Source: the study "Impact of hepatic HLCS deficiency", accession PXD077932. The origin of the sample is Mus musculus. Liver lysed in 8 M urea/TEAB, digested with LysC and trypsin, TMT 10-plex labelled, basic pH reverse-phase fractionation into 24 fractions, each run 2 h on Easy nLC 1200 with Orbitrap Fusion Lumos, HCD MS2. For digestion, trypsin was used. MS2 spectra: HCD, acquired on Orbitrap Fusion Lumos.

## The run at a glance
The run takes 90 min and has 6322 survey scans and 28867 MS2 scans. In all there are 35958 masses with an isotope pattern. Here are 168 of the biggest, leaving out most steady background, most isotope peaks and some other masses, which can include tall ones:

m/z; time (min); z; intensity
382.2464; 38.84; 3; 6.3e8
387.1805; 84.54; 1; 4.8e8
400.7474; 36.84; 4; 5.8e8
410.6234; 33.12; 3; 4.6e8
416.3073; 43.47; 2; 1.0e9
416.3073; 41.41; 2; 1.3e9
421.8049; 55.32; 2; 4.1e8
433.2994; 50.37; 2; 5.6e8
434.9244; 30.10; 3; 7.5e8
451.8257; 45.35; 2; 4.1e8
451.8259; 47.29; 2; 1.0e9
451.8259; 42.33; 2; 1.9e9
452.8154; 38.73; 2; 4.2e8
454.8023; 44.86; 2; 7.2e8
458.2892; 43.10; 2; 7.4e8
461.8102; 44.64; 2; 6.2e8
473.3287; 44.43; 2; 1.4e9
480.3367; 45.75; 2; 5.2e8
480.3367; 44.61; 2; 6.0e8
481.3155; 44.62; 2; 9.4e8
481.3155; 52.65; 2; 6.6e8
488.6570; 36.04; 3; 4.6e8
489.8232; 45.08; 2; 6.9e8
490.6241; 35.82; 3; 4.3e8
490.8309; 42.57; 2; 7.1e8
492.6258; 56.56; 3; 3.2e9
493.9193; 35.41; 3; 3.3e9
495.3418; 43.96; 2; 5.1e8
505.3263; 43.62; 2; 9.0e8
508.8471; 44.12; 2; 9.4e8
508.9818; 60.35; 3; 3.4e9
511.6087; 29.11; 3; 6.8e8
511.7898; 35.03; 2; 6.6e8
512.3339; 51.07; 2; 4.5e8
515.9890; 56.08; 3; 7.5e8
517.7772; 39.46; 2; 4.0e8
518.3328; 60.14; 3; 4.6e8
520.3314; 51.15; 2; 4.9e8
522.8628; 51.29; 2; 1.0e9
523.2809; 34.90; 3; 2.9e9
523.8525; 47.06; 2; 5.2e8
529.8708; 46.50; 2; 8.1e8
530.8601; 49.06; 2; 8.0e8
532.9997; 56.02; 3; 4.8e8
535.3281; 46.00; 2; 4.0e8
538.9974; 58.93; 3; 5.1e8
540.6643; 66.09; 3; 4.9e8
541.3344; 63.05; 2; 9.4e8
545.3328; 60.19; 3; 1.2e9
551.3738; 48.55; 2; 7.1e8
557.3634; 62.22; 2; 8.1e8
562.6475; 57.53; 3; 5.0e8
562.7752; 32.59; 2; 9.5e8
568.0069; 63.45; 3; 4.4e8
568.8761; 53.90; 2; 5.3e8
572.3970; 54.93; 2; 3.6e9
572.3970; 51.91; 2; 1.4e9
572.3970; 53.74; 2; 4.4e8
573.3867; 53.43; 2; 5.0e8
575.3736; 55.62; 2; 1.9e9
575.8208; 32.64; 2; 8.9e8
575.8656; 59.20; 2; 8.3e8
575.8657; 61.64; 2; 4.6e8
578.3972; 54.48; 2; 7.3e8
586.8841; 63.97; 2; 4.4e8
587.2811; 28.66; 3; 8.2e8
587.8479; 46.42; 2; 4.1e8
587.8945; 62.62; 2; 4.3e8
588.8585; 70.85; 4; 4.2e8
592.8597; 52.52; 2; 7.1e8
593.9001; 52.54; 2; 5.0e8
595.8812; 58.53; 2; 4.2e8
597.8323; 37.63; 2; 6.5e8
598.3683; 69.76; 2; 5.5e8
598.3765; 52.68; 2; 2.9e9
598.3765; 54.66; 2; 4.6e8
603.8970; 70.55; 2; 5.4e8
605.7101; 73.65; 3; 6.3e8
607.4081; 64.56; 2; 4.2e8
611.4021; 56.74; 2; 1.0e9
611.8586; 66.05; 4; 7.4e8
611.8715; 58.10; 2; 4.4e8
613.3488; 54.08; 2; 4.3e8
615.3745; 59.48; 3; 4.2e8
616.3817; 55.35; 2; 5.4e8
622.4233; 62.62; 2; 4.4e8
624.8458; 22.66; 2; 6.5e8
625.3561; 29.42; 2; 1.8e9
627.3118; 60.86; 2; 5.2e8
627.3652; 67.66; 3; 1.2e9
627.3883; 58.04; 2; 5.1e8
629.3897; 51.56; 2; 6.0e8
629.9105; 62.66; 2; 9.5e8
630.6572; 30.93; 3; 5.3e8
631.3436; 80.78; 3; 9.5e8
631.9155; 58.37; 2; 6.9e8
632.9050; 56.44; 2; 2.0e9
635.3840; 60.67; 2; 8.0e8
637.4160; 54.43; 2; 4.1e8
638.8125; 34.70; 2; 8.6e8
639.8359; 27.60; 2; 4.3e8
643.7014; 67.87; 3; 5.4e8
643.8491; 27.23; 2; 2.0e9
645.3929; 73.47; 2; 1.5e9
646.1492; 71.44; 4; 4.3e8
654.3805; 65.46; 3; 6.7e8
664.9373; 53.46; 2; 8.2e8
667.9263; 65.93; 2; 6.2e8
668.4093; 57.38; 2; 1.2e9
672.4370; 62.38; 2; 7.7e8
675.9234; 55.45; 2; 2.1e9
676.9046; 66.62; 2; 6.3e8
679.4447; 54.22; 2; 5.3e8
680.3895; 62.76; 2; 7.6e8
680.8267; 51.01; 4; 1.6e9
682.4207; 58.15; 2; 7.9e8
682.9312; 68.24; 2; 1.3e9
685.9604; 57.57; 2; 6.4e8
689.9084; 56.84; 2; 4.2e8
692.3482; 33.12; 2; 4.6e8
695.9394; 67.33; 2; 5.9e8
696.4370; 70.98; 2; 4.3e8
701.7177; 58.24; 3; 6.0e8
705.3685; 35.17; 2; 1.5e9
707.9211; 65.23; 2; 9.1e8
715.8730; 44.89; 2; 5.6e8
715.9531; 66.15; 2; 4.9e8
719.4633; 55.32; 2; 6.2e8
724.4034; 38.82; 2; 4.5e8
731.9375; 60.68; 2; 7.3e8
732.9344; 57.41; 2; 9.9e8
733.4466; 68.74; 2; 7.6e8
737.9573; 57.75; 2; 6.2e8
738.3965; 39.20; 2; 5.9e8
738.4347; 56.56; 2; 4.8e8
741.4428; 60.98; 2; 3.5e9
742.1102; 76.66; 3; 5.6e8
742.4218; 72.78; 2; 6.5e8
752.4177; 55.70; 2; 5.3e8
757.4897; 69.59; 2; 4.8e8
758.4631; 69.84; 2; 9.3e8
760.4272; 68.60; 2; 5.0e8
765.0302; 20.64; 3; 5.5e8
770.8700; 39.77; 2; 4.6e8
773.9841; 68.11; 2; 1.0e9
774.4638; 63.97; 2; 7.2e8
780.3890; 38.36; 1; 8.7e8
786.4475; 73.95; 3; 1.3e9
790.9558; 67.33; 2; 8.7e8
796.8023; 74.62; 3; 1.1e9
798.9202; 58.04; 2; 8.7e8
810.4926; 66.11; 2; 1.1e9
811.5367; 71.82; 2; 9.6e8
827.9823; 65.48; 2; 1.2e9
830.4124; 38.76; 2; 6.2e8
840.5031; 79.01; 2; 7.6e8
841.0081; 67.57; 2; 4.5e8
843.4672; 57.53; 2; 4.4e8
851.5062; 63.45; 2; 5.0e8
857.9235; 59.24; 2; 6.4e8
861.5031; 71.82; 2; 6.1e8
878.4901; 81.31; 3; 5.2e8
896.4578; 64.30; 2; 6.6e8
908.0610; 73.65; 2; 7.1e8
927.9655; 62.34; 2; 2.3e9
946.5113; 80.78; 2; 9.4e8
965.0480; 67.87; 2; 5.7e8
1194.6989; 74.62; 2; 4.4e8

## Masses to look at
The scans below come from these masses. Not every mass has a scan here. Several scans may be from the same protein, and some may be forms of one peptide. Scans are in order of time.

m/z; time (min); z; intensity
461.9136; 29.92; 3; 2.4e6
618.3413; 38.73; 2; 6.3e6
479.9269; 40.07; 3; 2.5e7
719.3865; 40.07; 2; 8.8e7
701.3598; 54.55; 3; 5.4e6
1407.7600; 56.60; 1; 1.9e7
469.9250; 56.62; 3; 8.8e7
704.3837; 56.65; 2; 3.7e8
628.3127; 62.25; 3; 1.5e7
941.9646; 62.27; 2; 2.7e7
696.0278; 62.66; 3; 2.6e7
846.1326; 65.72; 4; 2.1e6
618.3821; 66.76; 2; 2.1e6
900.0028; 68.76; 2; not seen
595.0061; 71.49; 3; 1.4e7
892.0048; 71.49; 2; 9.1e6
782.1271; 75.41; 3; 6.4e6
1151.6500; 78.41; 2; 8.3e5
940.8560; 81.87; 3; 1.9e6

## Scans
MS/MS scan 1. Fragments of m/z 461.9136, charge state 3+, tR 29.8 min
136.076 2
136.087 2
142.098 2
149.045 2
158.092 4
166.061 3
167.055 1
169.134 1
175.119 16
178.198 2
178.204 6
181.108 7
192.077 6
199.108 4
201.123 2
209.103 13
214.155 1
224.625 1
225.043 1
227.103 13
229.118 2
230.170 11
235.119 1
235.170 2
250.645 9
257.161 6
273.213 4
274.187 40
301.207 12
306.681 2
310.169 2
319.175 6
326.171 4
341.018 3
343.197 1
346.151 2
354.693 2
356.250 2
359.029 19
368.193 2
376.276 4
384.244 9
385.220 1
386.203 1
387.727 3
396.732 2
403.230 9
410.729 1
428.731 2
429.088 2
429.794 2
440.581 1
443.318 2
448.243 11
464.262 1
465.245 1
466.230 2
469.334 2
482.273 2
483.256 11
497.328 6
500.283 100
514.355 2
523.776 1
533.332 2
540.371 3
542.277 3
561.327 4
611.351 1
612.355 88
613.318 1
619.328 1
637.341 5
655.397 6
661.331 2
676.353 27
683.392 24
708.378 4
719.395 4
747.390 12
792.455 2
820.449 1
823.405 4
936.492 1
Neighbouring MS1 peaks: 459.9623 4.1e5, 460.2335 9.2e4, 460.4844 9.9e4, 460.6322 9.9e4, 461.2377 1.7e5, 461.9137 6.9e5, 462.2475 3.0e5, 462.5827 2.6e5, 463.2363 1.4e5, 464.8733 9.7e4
Suggested sequence: (+229.16)-AM(+15.99)LDAHPEVR
Probability correct: 99%
Interpreted peaks: 158.092 is y1-NH3, 175.119 is y1, 181.108 is AH-CO internal, 199.108 is PE-CO internal, 201.123 is LD-CO internal, 209.103 is AH internal, 227.103 is PE internal, 229.118 is LD internal, 230.170 is tag ion, 235.119 is HP internal, 250.645 is y4²⁺, 257.161 is y2-NH3, 273.213 is a1, 274.187 is y2, 301.207 is b1, 310.169 is y5-H2O²⁺, 319.175 is y5²⁺, 326.171 is PEV internal, 354.693 is y6²⁺, 384.244 is b2-CH4SO, 385.220 is y3-H2O, 386.203 is y3-NH3, 403.230 is y3, 440.581 is parent-CH4SO³⁺, 448.243 is b2, 482.273 is y4-H2O, 483.256 is y4-NH3, 497.328 is b3-CH4SO, 500.283 is y4, 533.332 is a3, 561.327 is b3, 612.355 is b4-CH4SO, 619.328 is y5-H2O, 637.341 is y5, 676.353 is b4, 683.392 is b5-CH4SO, 708.378 is y6, 719.395 is a5, 747.390 is b5, 820.449 is b6-CH4SO, 823.405 is y7, 936.492 is y8

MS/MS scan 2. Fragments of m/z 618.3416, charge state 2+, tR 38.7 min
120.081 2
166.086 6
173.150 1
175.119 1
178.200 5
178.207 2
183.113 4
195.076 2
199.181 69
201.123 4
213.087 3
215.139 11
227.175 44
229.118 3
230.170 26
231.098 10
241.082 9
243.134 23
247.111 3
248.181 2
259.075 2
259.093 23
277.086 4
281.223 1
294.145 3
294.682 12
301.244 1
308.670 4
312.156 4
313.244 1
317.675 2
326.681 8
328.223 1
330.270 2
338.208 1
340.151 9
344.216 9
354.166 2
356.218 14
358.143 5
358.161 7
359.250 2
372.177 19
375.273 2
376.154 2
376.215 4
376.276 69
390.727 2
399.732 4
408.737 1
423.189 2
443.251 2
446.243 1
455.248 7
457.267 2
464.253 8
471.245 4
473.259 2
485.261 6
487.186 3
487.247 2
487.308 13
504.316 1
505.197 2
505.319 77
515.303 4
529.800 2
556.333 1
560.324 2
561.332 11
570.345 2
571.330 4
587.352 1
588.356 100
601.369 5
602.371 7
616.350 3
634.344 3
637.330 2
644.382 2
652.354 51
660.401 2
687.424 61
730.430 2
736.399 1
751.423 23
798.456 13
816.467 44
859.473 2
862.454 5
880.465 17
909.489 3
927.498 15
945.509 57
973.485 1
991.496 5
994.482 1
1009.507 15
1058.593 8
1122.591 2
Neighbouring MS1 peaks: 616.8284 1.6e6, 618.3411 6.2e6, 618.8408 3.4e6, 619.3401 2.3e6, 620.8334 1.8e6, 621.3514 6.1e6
Suggested sequence: ILEEVM(+15.99)EK(+229.16)
Probability correct: 99%
Interpreted peaks: 199.181 is a2, 227.175 is b2, 230.170 is tag ion, 328.223 is a3, 338.208 is b3-H2O, 340.151 is EEV-H2O internal, 344.216 is y4-CH4SO²⁺, 354.166 is LEE-H2O internal, 356.218 is b3, 358.143 is EVM(+15.99)-H2O internal, 358.161 is EEV internal, 359.250 is y1-NH3, 372.177 is LEE internal, 376.154 is EVM(+15.99) internal, 376.215 is y4²⁺, 376.276 is y1, 457.267 is a4, 471.245 is LEEV internal, 485.261 is b4, 487.308 is y2-H2O, 505.197 is EEVM(+15.99) internal, 505.319 is y2, 588.356 is y3-CH4SO, 634.344 is y3-H2O, 652.354 is y3, 687.424 is y4-CH4SO, 751.423 is y4, 816.467 is y5-CH4SO, 862.454 is y5-H2O, 880.465 is y5, 945.509 is y6-CH4SO, 991.496 is y6-H2O, 1009.507 is y6, 1058.593 is y7-CH4SO, 1122.591 is y7

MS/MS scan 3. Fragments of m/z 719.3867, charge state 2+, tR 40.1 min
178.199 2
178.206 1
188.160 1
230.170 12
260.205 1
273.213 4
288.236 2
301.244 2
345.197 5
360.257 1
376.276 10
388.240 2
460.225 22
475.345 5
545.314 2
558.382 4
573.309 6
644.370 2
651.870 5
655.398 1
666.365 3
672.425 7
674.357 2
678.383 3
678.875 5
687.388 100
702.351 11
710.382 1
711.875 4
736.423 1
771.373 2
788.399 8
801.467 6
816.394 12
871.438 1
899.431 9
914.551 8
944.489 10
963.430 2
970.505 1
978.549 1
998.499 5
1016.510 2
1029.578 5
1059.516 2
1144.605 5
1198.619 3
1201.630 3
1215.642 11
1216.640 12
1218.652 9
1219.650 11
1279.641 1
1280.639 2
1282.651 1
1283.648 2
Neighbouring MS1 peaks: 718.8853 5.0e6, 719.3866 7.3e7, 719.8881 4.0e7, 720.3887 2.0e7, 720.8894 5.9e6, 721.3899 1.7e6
Suggested sequence: (+229.16)-DDIENM(+15.99)VK(+229.16)
Probability correct: 99%
Interpreted peaks: 230.170 is tag ion, 345.197 is b1, 376.276 is y1, 460.225 is b2, 475.345 is y2, 545.314 is a3, 558.382 is y3-CH4SO, 573.309 is b3, 672.425 is y4-CH4SO, 674.357 is a4, 687.388 is parent-CH4SO²⁺, 702.351 is b4, 710.382 is parent-H2O²⁺, 736.423 is y4, 788.399 is a5, 801.467 is y5-CH4SO, 816.394 is b5, 899.431 is b6-CH4SO, 914.551 is y6-CH4SO, 963.430 is b6, 978.549 is y6, 998.499 is b7-CH4SO, 1029.578 is y7-CH4SO

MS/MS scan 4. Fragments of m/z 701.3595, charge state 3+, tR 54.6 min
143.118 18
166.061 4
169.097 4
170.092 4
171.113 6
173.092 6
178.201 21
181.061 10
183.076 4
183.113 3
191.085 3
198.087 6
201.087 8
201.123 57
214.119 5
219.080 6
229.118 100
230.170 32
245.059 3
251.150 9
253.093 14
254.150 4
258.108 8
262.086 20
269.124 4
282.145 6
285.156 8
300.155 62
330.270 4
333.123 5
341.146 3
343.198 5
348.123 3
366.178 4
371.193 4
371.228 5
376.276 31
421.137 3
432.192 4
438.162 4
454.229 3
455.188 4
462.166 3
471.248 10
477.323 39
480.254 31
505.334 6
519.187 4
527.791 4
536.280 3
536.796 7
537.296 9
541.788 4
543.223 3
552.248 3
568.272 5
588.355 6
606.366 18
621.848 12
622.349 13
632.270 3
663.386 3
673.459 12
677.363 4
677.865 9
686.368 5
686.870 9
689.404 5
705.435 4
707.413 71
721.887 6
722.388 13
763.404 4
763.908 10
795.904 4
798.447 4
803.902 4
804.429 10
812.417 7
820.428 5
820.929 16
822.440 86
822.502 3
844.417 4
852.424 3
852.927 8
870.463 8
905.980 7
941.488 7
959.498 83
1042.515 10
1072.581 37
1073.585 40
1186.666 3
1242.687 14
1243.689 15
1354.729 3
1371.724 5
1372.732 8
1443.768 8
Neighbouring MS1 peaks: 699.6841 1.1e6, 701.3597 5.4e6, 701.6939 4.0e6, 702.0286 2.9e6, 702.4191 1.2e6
Suggested sequence: VEAVNM(+15.99)AEGIIHDTETK(+229.16)
Probability correct: 99%
Interpreted peaks: 143.118 is AV-CO internal, 171.113 is AV internal, 173.092 is EA-CO internal, 183.076 is EA-H2O internal, 191.085 is M(+15.99)A-CO internal, 201.087 is EA internal, 201.123 is a2, 214.119 is VN internal, 219.080 is M(+15.99)A internal, 229.118 is b2, 230.170 is tag ion, 251.150 is IH internal, 253.093 is HD internal, 258.108 is AEG internal, 262.086 is NM(+15.99) internal, 282.145 is b3-H2O, 285.156 is AVN internal, 300.155 is b3, 333.123 is NM(+15.99)A internal, 348.123 is M(+15.99)AE internal, 366.178 is IHD internal, 371.193 is AEGI internal, 376.276 is y1, 432.192 is AVNM(+15.99) internal, 462.166 is NM(+15.99)AE internal, 471.248 is y6-H2O²⁺, 477.323 is y2, 480.254 is y6²⁺, 527.791 is y7-H2O²⁺, 536.796 is y7²⁺, 537.296 is y7²⁺ 13C, 588.355 is y3-H2O, 606.366 is y3, 621.848 is y9²⁺, 622.349 is y9²⁺ 13C, 677.363 is y10-H2O²⁺, 686.368 is y10²⁺, 689.404 is y4-H2O, 707.413 is y4, 721.887 is y11²⁺, 804.429 is y5-H2O, 820.428 is y13-CH4SO²⁺, 822.440 is y5, 852.424 is y13²⁺, 941.488 is y6-H2O, 959.498 is y6, 1072.581 is y7, 1073.585 is y7 13C, 1242.687 is y9, 1243.689 is y9 13C, 1371.724 is y10

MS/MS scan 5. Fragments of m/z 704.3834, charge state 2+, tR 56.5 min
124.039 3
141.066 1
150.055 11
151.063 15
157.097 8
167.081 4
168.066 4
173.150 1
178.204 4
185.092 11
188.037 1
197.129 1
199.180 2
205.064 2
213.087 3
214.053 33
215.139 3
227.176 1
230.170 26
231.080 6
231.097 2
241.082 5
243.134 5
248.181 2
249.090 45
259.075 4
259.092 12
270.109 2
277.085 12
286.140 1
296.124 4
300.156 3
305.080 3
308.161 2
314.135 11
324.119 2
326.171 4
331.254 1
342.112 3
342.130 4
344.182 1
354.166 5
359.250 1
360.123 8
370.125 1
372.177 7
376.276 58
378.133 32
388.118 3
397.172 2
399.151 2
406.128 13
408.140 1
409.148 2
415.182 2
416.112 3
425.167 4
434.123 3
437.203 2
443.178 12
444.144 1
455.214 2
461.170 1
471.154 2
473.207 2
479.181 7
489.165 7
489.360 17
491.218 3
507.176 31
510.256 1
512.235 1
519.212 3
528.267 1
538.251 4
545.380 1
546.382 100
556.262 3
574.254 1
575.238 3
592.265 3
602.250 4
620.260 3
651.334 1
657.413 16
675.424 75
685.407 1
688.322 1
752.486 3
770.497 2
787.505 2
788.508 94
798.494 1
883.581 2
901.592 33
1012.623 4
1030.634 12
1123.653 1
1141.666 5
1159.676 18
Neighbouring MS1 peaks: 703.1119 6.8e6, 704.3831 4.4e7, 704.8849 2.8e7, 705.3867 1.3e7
Suggested sequence: TM(+15.99)EEILEGLK(+229.16)
Probability correct: 99%
Interpreted peaks: 185.092 is b2-CH4SO, 199.180 is IL-CO internal, 215.139 is EI-CO internal, 227.176 is IL internal, 230.170 is tag ion, 231.080 is b2-H2O, 231.097 is EE-CO internal, 241.082 is EE-H2O internal, 243.134 is EI internal, 249.090 is b2, 259.075 is M(+15.99)E-H2O internal, 259.092 is EE internal, 277.085 is M(+15.99)E internal, 300.156 is LEG internal, 314.135 is b3-CH4SO, 354.166 is EEI-H2O internal, 359.250 is y1-NH3, 360.123 is b3-H2O, 372.177 is EEI internal, 376.276 is y1, 378.133 is b3, 388.118 is M(+15.99)EE-H2O internal, 406.128 is M(+15.99)EE internal, 443.178 is b4-CH4SO, 479.181 is a4, 489.165 is b4-H2O, 489.360 is y2, 507.176 is b4, 519.212 is M(+15.99)EEI internal, 546.382 is y3, 556.262 is b5-CH4SO, 592.265 is a5, 602.250 is b5-H2O, 620.260 is b5, 657.413 is y4-H2O, 675.424 is y4, 770.497 is y5-H2O, 788.508 is y5, 883.581 is y6-H2O, 901.592 is y6, 1012.623 is y7-H2O, 1030.634 is y7, 1141.666 is y8-H2O, 1159.676 is y8

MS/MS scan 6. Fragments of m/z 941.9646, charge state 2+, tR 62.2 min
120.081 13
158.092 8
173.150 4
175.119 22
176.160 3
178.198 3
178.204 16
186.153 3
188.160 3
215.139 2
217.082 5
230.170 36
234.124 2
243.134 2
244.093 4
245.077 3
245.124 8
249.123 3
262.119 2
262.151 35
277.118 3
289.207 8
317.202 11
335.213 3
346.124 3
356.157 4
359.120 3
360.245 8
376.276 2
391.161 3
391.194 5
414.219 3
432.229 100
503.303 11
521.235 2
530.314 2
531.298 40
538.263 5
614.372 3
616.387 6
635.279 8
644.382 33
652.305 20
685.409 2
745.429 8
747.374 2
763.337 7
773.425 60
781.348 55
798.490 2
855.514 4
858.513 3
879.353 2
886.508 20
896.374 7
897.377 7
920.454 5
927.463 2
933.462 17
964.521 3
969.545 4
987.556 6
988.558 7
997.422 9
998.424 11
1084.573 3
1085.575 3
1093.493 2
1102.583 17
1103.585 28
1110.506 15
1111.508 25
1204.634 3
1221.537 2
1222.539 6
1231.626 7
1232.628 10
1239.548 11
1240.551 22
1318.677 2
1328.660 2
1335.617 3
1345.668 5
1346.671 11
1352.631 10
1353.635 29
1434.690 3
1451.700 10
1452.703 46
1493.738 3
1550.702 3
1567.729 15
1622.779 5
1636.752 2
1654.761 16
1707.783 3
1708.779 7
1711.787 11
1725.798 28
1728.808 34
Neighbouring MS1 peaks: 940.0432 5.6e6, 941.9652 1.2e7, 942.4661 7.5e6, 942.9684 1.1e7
Suggested sequence: (+229.16)-SDVLELTDENFESR
Probability correct: 99%
Interpreted peaks: 120.081 is imm(F), 158.092 is y1-NH3, 175.119 is y1, 215.139 is LT internal, 217.082 is TD internal, 230.170 is tag ion, 234.124 is NF-CO internal, 243.134 is LE internal, 244.093 is EN internal, 245.077 is DE internal, 245.124 is y2-NH3, 249.123 is FE-CO internal, 262.119 is NF internal, 262.151 is y2, 277.118 is FE internal, 289.207 is a1, 317.202 is b1, 346.124 is TDE internal, 359.120 is DEN internal, 391.161 is ENF internal, 391.194 is y3, 414.219 is b2-H2O, 432.229 is b2, 503.303 is a3, 521.235 is y4-NH3, 531.298 is b3, 538.263 is y4, 616.387 is a4, 635.279 is y5-NH3, 644.382 is b4, 652.305 is y5, 745.429 is a5, 763.337 is y6-H2O, 773.425 is b5, 781.348 is y6, 858.513 is a6, 879.353 is y7-NH3, 886.508 is b6, 896.374 is y7, 897.377 is y7 13C, 969.545 is b7-H2O, 987.556 is b7, 988.558 is b7 13C, 997.422 is y8, 998.424 is y8 13C, 1084.573 is b8-H2O, 1085.575 is b8-H2O 13C, 1102.583 is b8, 1110.506 is y9, 1221.537 is y10-H2O, 1231.626 is b9, 1232.628 is b9 13C, 1239.548 is y10, 1335.617 is y11-NH3, 1345.668 is b10, 1352.631 is y11, 1451.700 is y12

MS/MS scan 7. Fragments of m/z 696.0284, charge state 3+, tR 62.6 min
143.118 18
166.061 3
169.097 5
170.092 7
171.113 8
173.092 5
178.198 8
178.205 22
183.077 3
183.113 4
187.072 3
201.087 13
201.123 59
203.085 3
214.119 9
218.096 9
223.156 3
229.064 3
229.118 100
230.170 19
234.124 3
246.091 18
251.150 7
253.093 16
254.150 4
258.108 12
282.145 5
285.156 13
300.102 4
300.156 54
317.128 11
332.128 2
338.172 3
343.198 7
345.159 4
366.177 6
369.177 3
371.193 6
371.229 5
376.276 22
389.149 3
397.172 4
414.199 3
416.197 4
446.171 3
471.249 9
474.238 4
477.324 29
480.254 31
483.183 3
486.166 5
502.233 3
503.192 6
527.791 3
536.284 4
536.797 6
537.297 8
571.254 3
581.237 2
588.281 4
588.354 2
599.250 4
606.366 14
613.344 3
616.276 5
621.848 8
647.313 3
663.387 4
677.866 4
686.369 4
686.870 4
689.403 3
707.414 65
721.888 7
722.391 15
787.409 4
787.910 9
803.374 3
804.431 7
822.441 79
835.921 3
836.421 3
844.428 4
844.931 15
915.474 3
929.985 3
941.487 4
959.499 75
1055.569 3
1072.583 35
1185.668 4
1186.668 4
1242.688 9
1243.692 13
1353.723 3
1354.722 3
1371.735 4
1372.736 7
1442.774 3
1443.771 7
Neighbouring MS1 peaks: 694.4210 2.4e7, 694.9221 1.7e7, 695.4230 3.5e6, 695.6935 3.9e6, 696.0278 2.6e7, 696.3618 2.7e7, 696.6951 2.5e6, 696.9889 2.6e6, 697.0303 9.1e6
Compared with scan 4, the neutral mass is about 15.99 Da lighter. Recurring here: that scan's y6²⁺, y7, y7²⁺, y9, y9²⁺, y10, y10²⁺ and y11²⁺. Moved by the same mass, divided by the ion's charge: that scan's y13²⁺ to 844.428.
Suggested sequence: VEAVNMAEGIIHDTETK(+229.16)
Probability correct: 99%
Interpreted peaks: 143.118 is AV-CO internal, 171.113 is AV internal, 173.092 is EA-CO internal, 183.077 is EA-H2O internal, 187.072 is EG internal, 201.087 is EA internal, 201.123 is a2, 203.085 is MA internal, 214.119 is VN internal, 218.096 is NM-CO internal, 223.156 is IH-CO internal, 229.118 is b2, 230.170 is tag ion, 246.091 is NM internal, 251.150 is IH internal, 253.093 is HD internal, 258.108 is AEG internal, 282.145 is b3-H2O, 285.156 is AVN internal, 300.156 is b3, 317.128 is NMA internal, 332.128 is MAE internal, 345.159 is VNM internal, 366.177 is IHD internal, 371.193 is AEGI internal, 376.276 is y1, 389.149 is MAEG internal, 414.199 is EAVN internal, 416.197 is AVNM internal, 446.171 is NMAE internal, 471.249 is y6-H2O²⁺, 477.324 is y2, 480.254 is y6²⁺, 483.183 is HDTE internal, 527.791 is y7-H2O²⁺, 536.797 is y7²⁺, 588.354 is y3-H2O, 606.366 is y3, 621.848 is y9²⁺, 686.369 is y10²⁺, 686.870 is y10²⁺ 13C, 689.403 is y4-H2O, 707.414 is y4, 721.888 is y11²⁺, 787.409 is y12²⁺, 804.431 is y5-H2O, 822.441 is y5, 835.921 is y13-NH3²⁺, 836.421 is y13-NH3²⁺ 13C, 844.428 is y13²⁺, 941.487 is y6-H2O, 959.499 is y6, 1072.583 is y7, 1185.668 is y8, 1186.668 is y8 13C, 1242.688 is y9, 1243.692 is y9 13C, 1353.723 is y10-H2O, 1354.722 is y10-H2O 13C, 1371.735 is y10, 1372.736 is y10 13C, 1442.774 is y11

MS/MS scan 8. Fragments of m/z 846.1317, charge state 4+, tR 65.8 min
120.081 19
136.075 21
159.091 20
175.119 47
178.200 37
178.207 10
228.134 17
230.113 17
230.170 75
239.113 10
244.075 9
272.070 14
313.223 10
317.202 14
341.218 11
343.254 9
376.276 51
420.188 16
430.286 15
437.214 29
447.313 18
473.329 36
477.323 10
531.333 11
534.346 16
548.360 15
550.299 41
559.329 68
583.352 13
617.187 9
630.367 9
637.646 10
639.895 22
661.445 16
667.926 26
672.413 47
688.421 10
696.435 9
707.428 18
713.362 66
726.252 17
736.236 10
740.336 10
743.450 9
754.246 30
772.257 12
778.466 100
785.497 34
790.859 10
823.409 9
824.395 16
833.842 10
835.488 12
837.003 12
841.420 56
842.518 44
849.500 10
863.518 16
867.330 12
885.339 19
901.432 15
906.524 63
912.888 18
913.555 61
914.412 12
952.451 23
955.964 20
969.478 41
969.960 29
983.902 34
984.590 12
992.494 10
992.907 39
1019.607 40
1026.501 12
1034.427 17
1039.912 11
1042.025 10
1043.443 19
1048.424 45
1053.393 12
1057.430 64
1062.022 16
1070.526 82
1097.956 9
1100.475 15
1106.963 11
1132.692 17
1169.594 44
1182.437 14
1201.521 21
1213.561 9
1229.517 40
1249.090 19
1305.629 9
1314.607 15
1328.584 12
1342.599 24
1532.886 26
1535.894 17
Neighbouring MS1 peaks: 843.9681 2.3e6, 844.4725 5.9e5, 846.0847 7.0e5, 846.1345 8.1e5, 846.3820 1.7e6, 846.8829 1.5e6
Suggested sequence: EC(+57.02)EDTHLGEEVDRNWNEVVTQQYLFDR
Probability correct: 90%
Interpreted peaks: 120.081 is imm(F), 136.075 is imm(Y), 159.091 is imm(W), 175.119 is y1, 272.070 is b2-H2O, 420.188 is y3-NH3, 437.214 is y3, 550.299 is y4, 617.187 is b5-H2O, 713.362 is y5, 754.246 is b6-H2O, 772.257 is b6, 823.409 is y6-H2O, 824.395 is y6-NH3, 833.842 is b14-H2O²⁺, 841.420 is y6, 867.330 is b7-H2O, 885.339 is b7, 952.451 is y7-NH3, 969.478 is y7, 983.902 is b16-H2O²⁺, 992.907 is b16²⁺, 1048.424 is b17-H2O²⁺, 1053.393 is b9-H2O, 1057.430 is b17²⁺, 1070.526 is y8, 1097.956 is b18-H2O²⁺, 1106.963 is b18²⁺, 1169.594 is y9, 1182.437 is b10-H2O, 1249.090 is y20²⁺, 1305.629 is y21²⁺

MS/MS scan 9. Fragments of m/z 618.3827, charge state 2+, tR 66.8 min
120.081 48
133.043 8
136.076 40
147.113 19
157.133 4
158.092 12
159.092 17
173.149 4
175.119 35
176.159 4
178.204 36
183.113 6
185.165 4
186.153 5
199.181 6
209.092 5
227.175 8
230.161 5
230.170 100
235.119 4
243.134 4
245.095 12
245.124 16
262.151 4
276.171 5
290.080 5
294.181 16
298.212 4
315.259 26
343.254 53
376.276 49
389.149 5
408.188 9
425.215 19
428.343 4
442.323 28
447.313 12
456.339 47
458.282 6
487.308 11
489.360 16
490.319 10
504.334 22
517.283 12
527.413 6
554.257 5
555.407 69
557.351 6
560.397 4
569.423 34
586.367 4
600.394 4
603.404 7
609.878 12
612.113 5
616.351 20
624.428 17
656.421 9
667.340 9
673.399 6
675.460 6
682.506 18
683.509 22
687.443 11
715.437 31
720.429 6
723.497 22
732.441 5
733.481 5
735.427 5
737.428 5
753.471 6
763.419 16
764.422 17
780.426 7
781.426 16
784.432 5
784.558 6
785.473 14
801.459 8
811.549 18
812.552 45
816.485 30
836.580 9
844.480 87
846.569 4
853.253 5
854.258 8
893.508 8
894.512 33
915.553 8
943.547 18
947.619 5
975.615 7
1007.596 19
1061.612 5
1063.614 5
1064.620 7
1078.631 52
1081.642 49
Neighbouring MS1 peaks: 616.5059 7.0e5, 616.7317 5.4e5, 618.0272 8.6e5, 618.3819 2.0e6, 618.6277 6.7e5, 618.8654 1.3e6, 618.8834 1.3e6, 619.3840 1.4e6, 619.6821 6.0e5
Suggested sequence: (+229.16)-LLILEYSR
Probability correct: 99%
Interpreted peaks: 136.076 is imm(Y), 158.092 is y1-NH3, 175.119 is y1, 230.170 is tag ion, 245.124 is y2-NH3, 262.151 is y2, 315.259 is a1, 343.254 is b1, 408.188 is y3-NH3, 425.215 is y3, 428.343 is a2, 456.339 is b2, 554.257 is y4, 569.423 is b3, 667.340 is y5, 682.506 is b4, 780.426 is y6, 811.549 is b5, 893.508 is y7

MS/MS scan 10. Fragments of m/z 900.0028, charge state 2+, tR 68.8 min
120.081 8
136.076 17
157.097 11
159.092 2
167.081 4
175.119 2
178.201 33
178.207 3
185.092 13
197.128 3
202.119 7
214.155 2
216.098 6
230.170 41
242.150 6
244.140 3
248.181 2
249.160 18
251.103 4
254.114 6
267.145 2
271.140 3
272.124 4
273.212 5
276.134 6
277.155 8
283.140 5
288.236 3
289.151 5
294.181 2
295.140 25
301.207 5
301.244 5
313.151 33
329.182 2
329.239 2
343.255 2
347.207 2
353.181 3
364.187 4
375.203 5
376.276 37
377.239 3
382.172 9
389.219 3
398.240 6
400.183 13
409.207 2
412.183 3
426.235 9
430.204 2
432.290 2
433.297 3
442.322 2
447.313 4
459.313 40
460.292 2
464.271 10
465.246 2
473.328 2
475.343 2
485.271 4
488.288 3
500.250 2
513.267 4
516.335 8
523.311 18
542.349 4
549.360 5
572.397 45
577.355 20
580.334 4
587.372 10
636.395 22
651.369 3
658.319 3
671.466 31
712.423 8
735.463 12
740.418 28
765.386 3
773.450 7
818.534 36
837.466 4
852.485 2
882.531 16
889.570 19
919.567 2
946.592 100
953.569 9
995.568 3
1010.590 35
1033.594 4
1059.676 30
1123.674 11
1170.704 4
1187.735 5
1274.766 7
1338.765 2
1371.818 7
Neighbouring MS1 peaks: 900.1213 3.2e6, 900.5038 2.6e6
Suggested sequence: LYSPSQIGAFVLM(+15.99)K(+229.16)
Probability correct: 99%
Interpreted peaks: 120.081 is imm(F), 136.076 is imm(Y), 230.170 is tag ion, 242.150 is IGA internal, 249.160 is a2, 254.114 is SPS-H2O internal, 272.124 is SPS internal, 276.134 is GAF internal, 277.155 is b2, 295.140 is PSQ-H2O internal, 313.151 is PSQ internal, 329.182 is SQI internal, 364.187 is b3, 375.203 is GAFV internal, 376.276 is y1, 389.219 is IGAF internal, 400.183 is SPSQ internal, 426.235 is PSQI internal, 459.313 is y2-CH4SO, 523.311 is y2, 572.397 is y3-CH4SO, 636.395 is y3, 658.319 is b6-H2O, 671.466 is y4-CH4SO, 735.463 is y4, 818.534 is y5-CH4SO, 882.531 is y5, 889.570 is y6-CH4SO, 946.592 is y7-CH4SO, 953.569 is y6, 1010.590 is y7, 1059.676 is y8-CH4SO, 1123.674 is y8, 1187.735 is y9-CH4SO, 1274.766 is y10-CH4SO, 1338.765 is y10, 1371.818 is y11-CH4SO

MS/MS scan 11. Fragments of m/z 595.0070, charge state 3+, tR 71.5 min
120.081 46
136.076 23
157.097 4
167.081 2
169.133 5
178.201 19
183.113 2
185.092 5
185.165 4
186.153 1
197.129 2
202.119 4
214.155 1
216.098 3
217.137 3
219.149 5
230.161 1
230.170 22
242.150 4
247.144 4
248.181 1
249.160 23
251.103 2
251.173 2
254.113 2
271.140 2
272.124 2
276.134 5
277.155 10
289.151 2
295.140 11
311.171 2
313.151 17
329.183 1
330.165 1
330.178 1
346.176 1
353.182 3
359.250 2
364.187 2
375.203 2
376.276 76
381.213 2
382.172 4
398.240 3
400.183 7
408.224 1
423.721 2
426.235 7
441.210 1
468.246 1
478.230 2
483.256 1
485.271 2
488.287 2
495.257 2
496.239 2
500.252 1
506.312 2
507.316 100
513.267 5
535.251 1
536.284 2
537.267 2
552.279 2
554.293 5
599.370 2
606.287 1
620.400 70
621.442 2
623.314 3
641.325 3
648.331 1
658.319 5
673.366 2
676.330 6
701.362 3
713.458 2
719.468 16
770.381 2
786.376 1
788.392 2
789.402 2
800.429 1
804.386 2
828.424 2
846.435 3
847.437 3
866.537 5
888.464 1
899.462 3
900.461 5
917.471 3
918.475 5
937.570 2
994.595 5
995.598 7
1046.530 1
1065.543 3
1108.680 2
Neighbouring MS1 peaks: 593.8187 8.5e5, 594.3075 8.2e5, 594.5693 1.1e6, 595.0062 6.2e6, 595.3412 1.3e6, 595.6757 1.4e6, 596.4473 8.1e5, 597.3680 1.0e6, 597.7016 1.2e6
Against scan 10, this peptide measures about 15.99 Da lighter. The peaks in common include scan 10's b2, b3 and y1. Moved by the same mass: that scan's y2 to 507.316, y3 to 620.400, y4 to 719.468, y5 to 866.537, y6 to 937.570.
Suggested sequence: LYSPSQIGAFVLMK(+229.16)
Probability correct: 99%
Interpreted peaks: 120.081 is imm(F), 136.076 is imm(Y), 157.097 is SP-CO internal, 167.081 is SP-H2O internal, 185.092 is SP internal, 214.155 is QI-CO internal, 216.098 is SQ internal, 219.149 is FV-CO internal, 230.170 is tag ion, 242.150 is QI internal, 247.144 is FV internal, 249.160 is a2, 251.103 is YS internal, 254.113 is SPS-H2O internal, 272.124 is SPS internal, 276.134 is GAF internal, 277.155 is b2, 295.140 is PSQ-H2O internal, 311.171 is SQI-H2O internal, 313.151 is PSQ internal, 329.183 is SQI internal, 346.176 is b3-H2O, 359.250 is y1-NH3, 364.187 is b3, 375.203 is GAFV internal, 376.276 is y1, 400.183 is SPSQ internal, 426.235 is PSQI internal, 483.256 is PSQIG internal, 507.316 is y2, 554.293 is PSQIGA internal, 620.400 is y3, 648.331 is a6, 658.319 is b6-H2O, 676.330 is b6, 719.468 is y4, 828.424 is b8-H2O, 846.435 is b8, 866.537 is y5, 899.462 is b9-H2O, 917.471 is b9, 937.570 is y6, 994.595 is y7, 995.598 is y7 13C, 1046.530 is b10-H2O

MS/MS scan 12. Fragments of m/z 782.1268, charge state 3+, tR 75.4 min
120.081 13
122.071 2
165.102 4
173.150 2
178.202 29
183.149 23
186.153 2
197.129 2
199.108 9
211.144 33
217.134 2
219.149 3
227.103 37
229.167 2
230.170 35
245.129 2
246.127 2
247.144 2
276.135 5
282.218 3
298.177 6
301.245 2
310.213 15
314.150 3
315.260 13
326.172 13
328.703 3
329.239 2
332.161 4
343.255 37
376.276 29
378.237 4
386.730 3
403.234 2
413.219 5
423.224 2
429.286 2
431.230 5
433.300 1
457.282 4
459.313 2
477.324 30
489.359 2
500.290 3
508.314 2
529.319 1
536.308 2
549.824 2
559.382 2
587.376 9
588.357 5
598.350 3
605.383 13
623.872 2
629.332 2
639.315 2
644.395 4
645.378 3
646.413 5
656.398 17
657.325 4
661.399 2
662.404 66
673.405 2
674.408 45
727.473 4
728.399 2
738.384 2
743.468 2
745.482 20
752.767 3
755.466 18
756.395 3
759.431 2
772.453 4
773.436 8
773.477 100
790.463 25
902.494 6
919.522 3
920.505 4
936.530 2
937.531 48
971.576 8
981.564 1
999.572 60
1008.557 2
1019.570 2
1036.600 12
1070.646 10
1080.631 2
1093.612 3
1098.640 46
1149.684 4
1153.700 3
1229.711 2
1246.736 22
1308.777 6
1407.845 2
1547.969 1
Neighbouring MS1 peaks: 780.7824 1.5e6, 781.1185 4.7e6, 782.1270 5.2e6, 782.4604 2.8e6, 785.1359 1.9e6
Suggested sequence: (+229.16)-IPFSVPEVPLVFQGQTK(+229.16)
Probability correct: 99%
Interpreted peaks: 120.081 is imm(F), 183.149 is PL-CO internal, 197.129 is VP internal, 199.108 is PE-CO internal, 211.144 is PL internal, 217.134 is PF-CO internal, 219.149 is VF-CO internal, 227.103 is PE internal, 230.170 is tag ion, 245.129 is PF internal, 247.144 is VF internal, 276.135 is FQ internal, 310.213 is VPL internal, 314.150 is PFS-H2O internal, 315.260 is a1, 326.172 is VPE internal, 332.161 is PFS internal, 343.255 is b1, 376.276 is y1, 386.730 is y5-H2O²⁺, 423.224 is PEVP internal, 431.230 is PFSV internal, 457.282 is PLVF internal, 459.313 is y2-H2O, 477.324 is y2, 536.308 is PEVPL internal, 559.382 is a3, 587.376 is b3, 588.357 is y3-NH3, 605.383 is y3, 623.872 is y9²⁺, 644.395 is y4-H2O, 645.378 is y4-NH3, 646.413 is a4, 656.398 is b4-H2O, 657.325 is PFSVPE internal, 662.404 is y4, 673.405 is y10²⁺, 674.408 is b4, 745.482 is a5, 755.466 is b5-H2O, 772.453 is y5-H2O, 773.436 is y5-NH3, 773.477 is b5, 790.463 is y5, 919.522 is y6-H2O, 920.505 is y6-NH3, 937.531 is y6, 971.576 is a7, 981.564 is b7-H2O, 999.572 is b7, 1019.570 is y7-NH3, 1036.600 is y7, 1070.646 is a8, 1080.631 is b8-H2O, 1098.640 is b8, 1149.684 is y8, 1229.711 is y9-NH3, 1246.736 is y9, 1308.777 is b10, 1407.845 is b11

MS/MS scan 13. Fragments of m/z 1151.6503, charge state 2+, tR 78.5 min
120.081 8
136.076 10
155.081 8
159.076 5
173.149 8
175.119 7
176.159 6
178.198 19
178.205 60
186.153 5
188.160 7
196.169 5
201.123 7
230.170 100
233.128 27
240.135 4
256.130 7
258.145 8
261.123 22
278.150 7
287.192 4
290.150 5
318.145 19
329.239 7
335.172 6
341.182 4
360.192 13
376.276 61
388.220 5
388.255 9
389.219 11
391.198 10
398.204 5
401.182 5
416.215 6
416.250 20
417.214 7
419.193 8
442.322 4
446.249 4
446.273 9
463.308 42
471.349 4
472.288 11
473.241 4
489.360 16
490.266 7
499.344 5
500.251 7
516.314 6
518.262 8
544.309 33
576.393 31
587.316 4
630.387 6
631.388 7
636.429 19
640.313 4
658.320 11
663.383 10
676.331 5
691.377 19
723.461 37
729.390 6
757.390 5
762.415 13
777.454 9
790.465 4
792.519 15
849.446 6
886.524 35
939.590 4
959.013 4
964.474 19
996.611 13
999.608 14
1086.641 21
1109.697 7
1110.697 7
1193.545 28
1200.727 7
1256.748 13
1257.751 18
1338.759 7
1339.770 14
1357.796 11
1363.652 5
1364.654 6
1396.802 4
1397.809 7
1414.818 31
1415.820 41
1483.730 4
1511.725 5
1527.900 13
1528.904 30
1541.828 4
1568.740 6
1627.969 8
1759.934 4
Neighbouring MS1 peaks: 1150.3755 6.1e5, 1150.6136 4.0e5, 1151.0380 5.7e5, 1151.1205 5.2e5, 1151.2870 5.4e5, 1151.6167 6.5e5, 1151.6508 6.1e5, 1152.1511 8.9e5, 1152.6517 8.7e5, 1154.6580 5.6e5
Suggested sequence: TGVTGPYVLGTGLSLYFLSK(+229.16)
Probability correct: 99%
Interpreted peaks: 120.081 is imm(F), 136.076 is imm(Y), 159.076 is b2, 230.170 is tag ion, 240.135 is b3-H2O, 256.130 is TGP internal, 258.145 is b3, 318.145 is GPY internal, 341.182 is b4-H2O, 360.192 is PYV internal, 376.276 is y1, 388.220 is a5, 398.204 is b5-H2O, 416.215 is b5, 417.214 is GPYV internal, 419.193 is TGPY internal, 463.308 is y2, 576.393 is y3, 658.320 is b7-H2O, 676.331 is b7, 723.461 is y4, 757.390 is b8-H2O, 886.524 is y5, 999.608 is y6, 1086.641 is y7, 1256.748 is y9, 1257.751 is y9 13C, 1357.796 is y10, 1396.802 is y11-H2O, 1397.809 is y11-H2O 13C, 1414.818 is y11, 1415.820 is y11 13C, 1527.900 is y12

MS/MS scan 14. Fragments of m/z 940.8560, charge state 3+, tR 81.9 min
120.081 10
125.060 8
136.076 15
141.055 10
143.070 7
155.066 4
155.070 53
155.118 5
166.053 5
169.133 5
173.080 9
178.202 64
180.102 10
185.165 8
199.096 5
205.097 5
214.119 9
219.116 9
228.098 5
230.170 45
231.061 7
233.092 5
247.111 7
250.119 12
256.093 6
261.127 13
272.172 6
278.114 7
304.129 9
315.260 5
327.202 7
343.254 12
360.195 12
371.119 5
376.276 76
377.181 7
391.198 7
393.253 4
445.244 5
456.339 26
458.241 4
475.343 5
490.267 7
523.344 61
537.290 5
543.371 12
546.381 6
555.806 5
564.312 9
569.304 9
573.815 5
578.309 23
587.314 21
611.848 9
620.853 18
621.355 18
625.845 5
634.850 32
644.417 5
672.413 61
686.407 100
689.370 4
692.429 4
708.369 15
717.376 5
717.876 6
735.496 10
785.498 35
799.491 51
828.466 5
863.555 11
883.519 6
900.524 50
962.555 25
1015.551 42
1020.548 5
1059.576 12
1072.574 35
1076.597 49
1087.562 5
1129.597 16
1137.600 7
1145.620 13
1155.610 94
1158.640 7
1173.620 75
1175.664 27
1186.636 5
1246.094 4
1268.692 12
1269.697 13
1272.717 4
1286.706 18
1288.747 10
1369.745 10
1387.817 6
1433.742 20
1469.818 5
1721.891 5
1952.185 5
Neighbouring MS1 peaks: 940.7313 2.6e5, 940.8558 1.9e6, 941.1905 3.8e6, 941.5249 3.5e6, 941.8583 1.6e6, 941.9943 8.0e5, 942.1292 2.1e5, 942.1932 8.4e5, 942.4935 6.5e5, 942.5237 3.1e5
Suggested sequence: (+229.16)-LISELDDGTLM(+15.99)VLVNYIYFK(+229.16)
Probability correct: 99%
Interpreted peaks: 120.081 is imm(F), 136.076 is imm(Y), 214.119 is VN internal, 219.116 is M(+15.99)V-CO internal, 230.170 is tag ion, 231.061 is DD internal, 247.111 is M(+15.99)V internal, 250.119 is NY-CO internal, 261.127 is LM(+15.99) internal, 278.114 is NY internal, 315.260 is a1, 327.202 is LVN internal, 343.254 is b1, 360.195 is LM(+15.99)V internal, 376.276 is y1, 377.181 is VNY internal, 391.198 is NYI internal, 456.339 is b2, 490.267 is LVNY internal, 523.344 is y2, 543.371 is b3, 644.417 is a4, 672.413 is b4, 686.407 is y3, 785.498 is b5, 799.491 is y4, 900.524 is b6, 962.555 is y5, 1015.551 is b7, 1059.576 is y6-NH3, 1072.574 is b8, 1076.597 is y6, 1145.620 is a9, 1155.610 is b9-H2O, 1158.640 is y7-NH3, 1173.620 is b9, 1175.664 is y7, 1268.692 is b10-H2O, 1269.697 is b10-H2O 13C, 1286.706 is b10, 1288.747 is y8, 1369.745 is b11-CH4SO, 1387.817 is y9, 1433.742 is b11

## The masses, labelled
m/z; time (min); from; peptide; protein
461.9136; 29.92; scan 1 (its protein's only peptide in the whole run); (+229.16)-AM(+15.99)LDAHPEVR; Tpst2 (rests on one peptide)
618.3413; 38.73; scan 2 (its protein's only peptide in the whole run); ILEEVM(+15.99)EK(+229.16); Lnpk (rests on one peptide)
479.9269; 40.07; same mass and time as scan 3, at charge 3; (+229.16)-DDIENM(+15.99)VK(+229.16); Hspa9
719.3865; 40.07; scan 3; (+229.16)-DDIENM(+15.99)VK(+229.16); Hspa9
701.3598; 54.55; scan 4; VEAVNM(+15.99)AEGIIHDTETK(+229.16); Hspa9
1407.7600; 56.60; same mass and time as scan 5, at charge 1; TM(+15.99)EEILEGLK(+229.16); Serpina3k
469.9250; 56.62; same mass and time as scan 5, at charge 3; TM(+15.99)EEILEGLK(+229.16); Serpina3k
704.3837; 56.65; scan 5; TM(+15.99)EEILEGLK(+229.16); Serpina3k
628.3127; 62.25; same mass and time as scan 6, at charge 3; (+229.16)-SDVLELTDENFESR; Pdia3
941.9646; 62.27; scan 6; (+229.16)-SDVLELTDENFESR; Pdia3
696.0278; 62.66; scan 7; VEAVNMAEGIIHDTETK(+229.16); Hspa9
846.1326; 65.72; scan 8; EC(+57.02)EDTHLGEEVDRNWNEVVTQQYLFDR; Nrdc
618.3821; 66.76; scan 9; (+229.16)-LLILEYSR; Nrdc
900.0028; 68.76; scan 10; LYSPSQIGAFVLM(+15.99)K(+229.16); Hspa9
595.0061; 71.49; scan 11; LYSPSQIGAFVLMK(+229.16); Hspa9
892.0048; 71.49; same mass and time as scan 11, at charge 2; LYSPSQIGAFVLMK(+229.16); Hspa9
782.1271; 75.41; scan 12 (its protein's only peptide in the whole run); (+229.16)-IPFSVPEVPLVFQGQTK(+229.16); Ifi35 (rests on one peptide)
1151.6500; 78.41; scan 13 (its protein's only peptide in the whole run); TGVTGPYVLGTGLSLYFLSK(+229.16); Atp5pb (rests on one peptide)
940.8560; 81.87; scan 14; (+229.16)-LISELDDGTLM(+15.99)VLVNYIYFK(+229.16); Serpina3k

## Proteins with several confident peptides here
- Scans 3, 4, 7, 10 and 11: 3 peptides of Stress-70 protein, mitochondrial (Hspa9, P38647). These scans cover residues 160-173, 556-563 and 579-595 of its 679 residues.
- Scans 5 and 14: 2 peptides of Serine (or cysteine) peptidase inhibitor, clade A, member 3K (Serpina3k, A0A0R4J0I1). These scans cover residues 94-103 and 194-213 of its 418 residues.
- Scans 8 and 9: 2 peptides of Nardilysin (Nrdc, Q8BHG1). These scans cover residues 829-836 and 1037-1063 of its 1161 residues.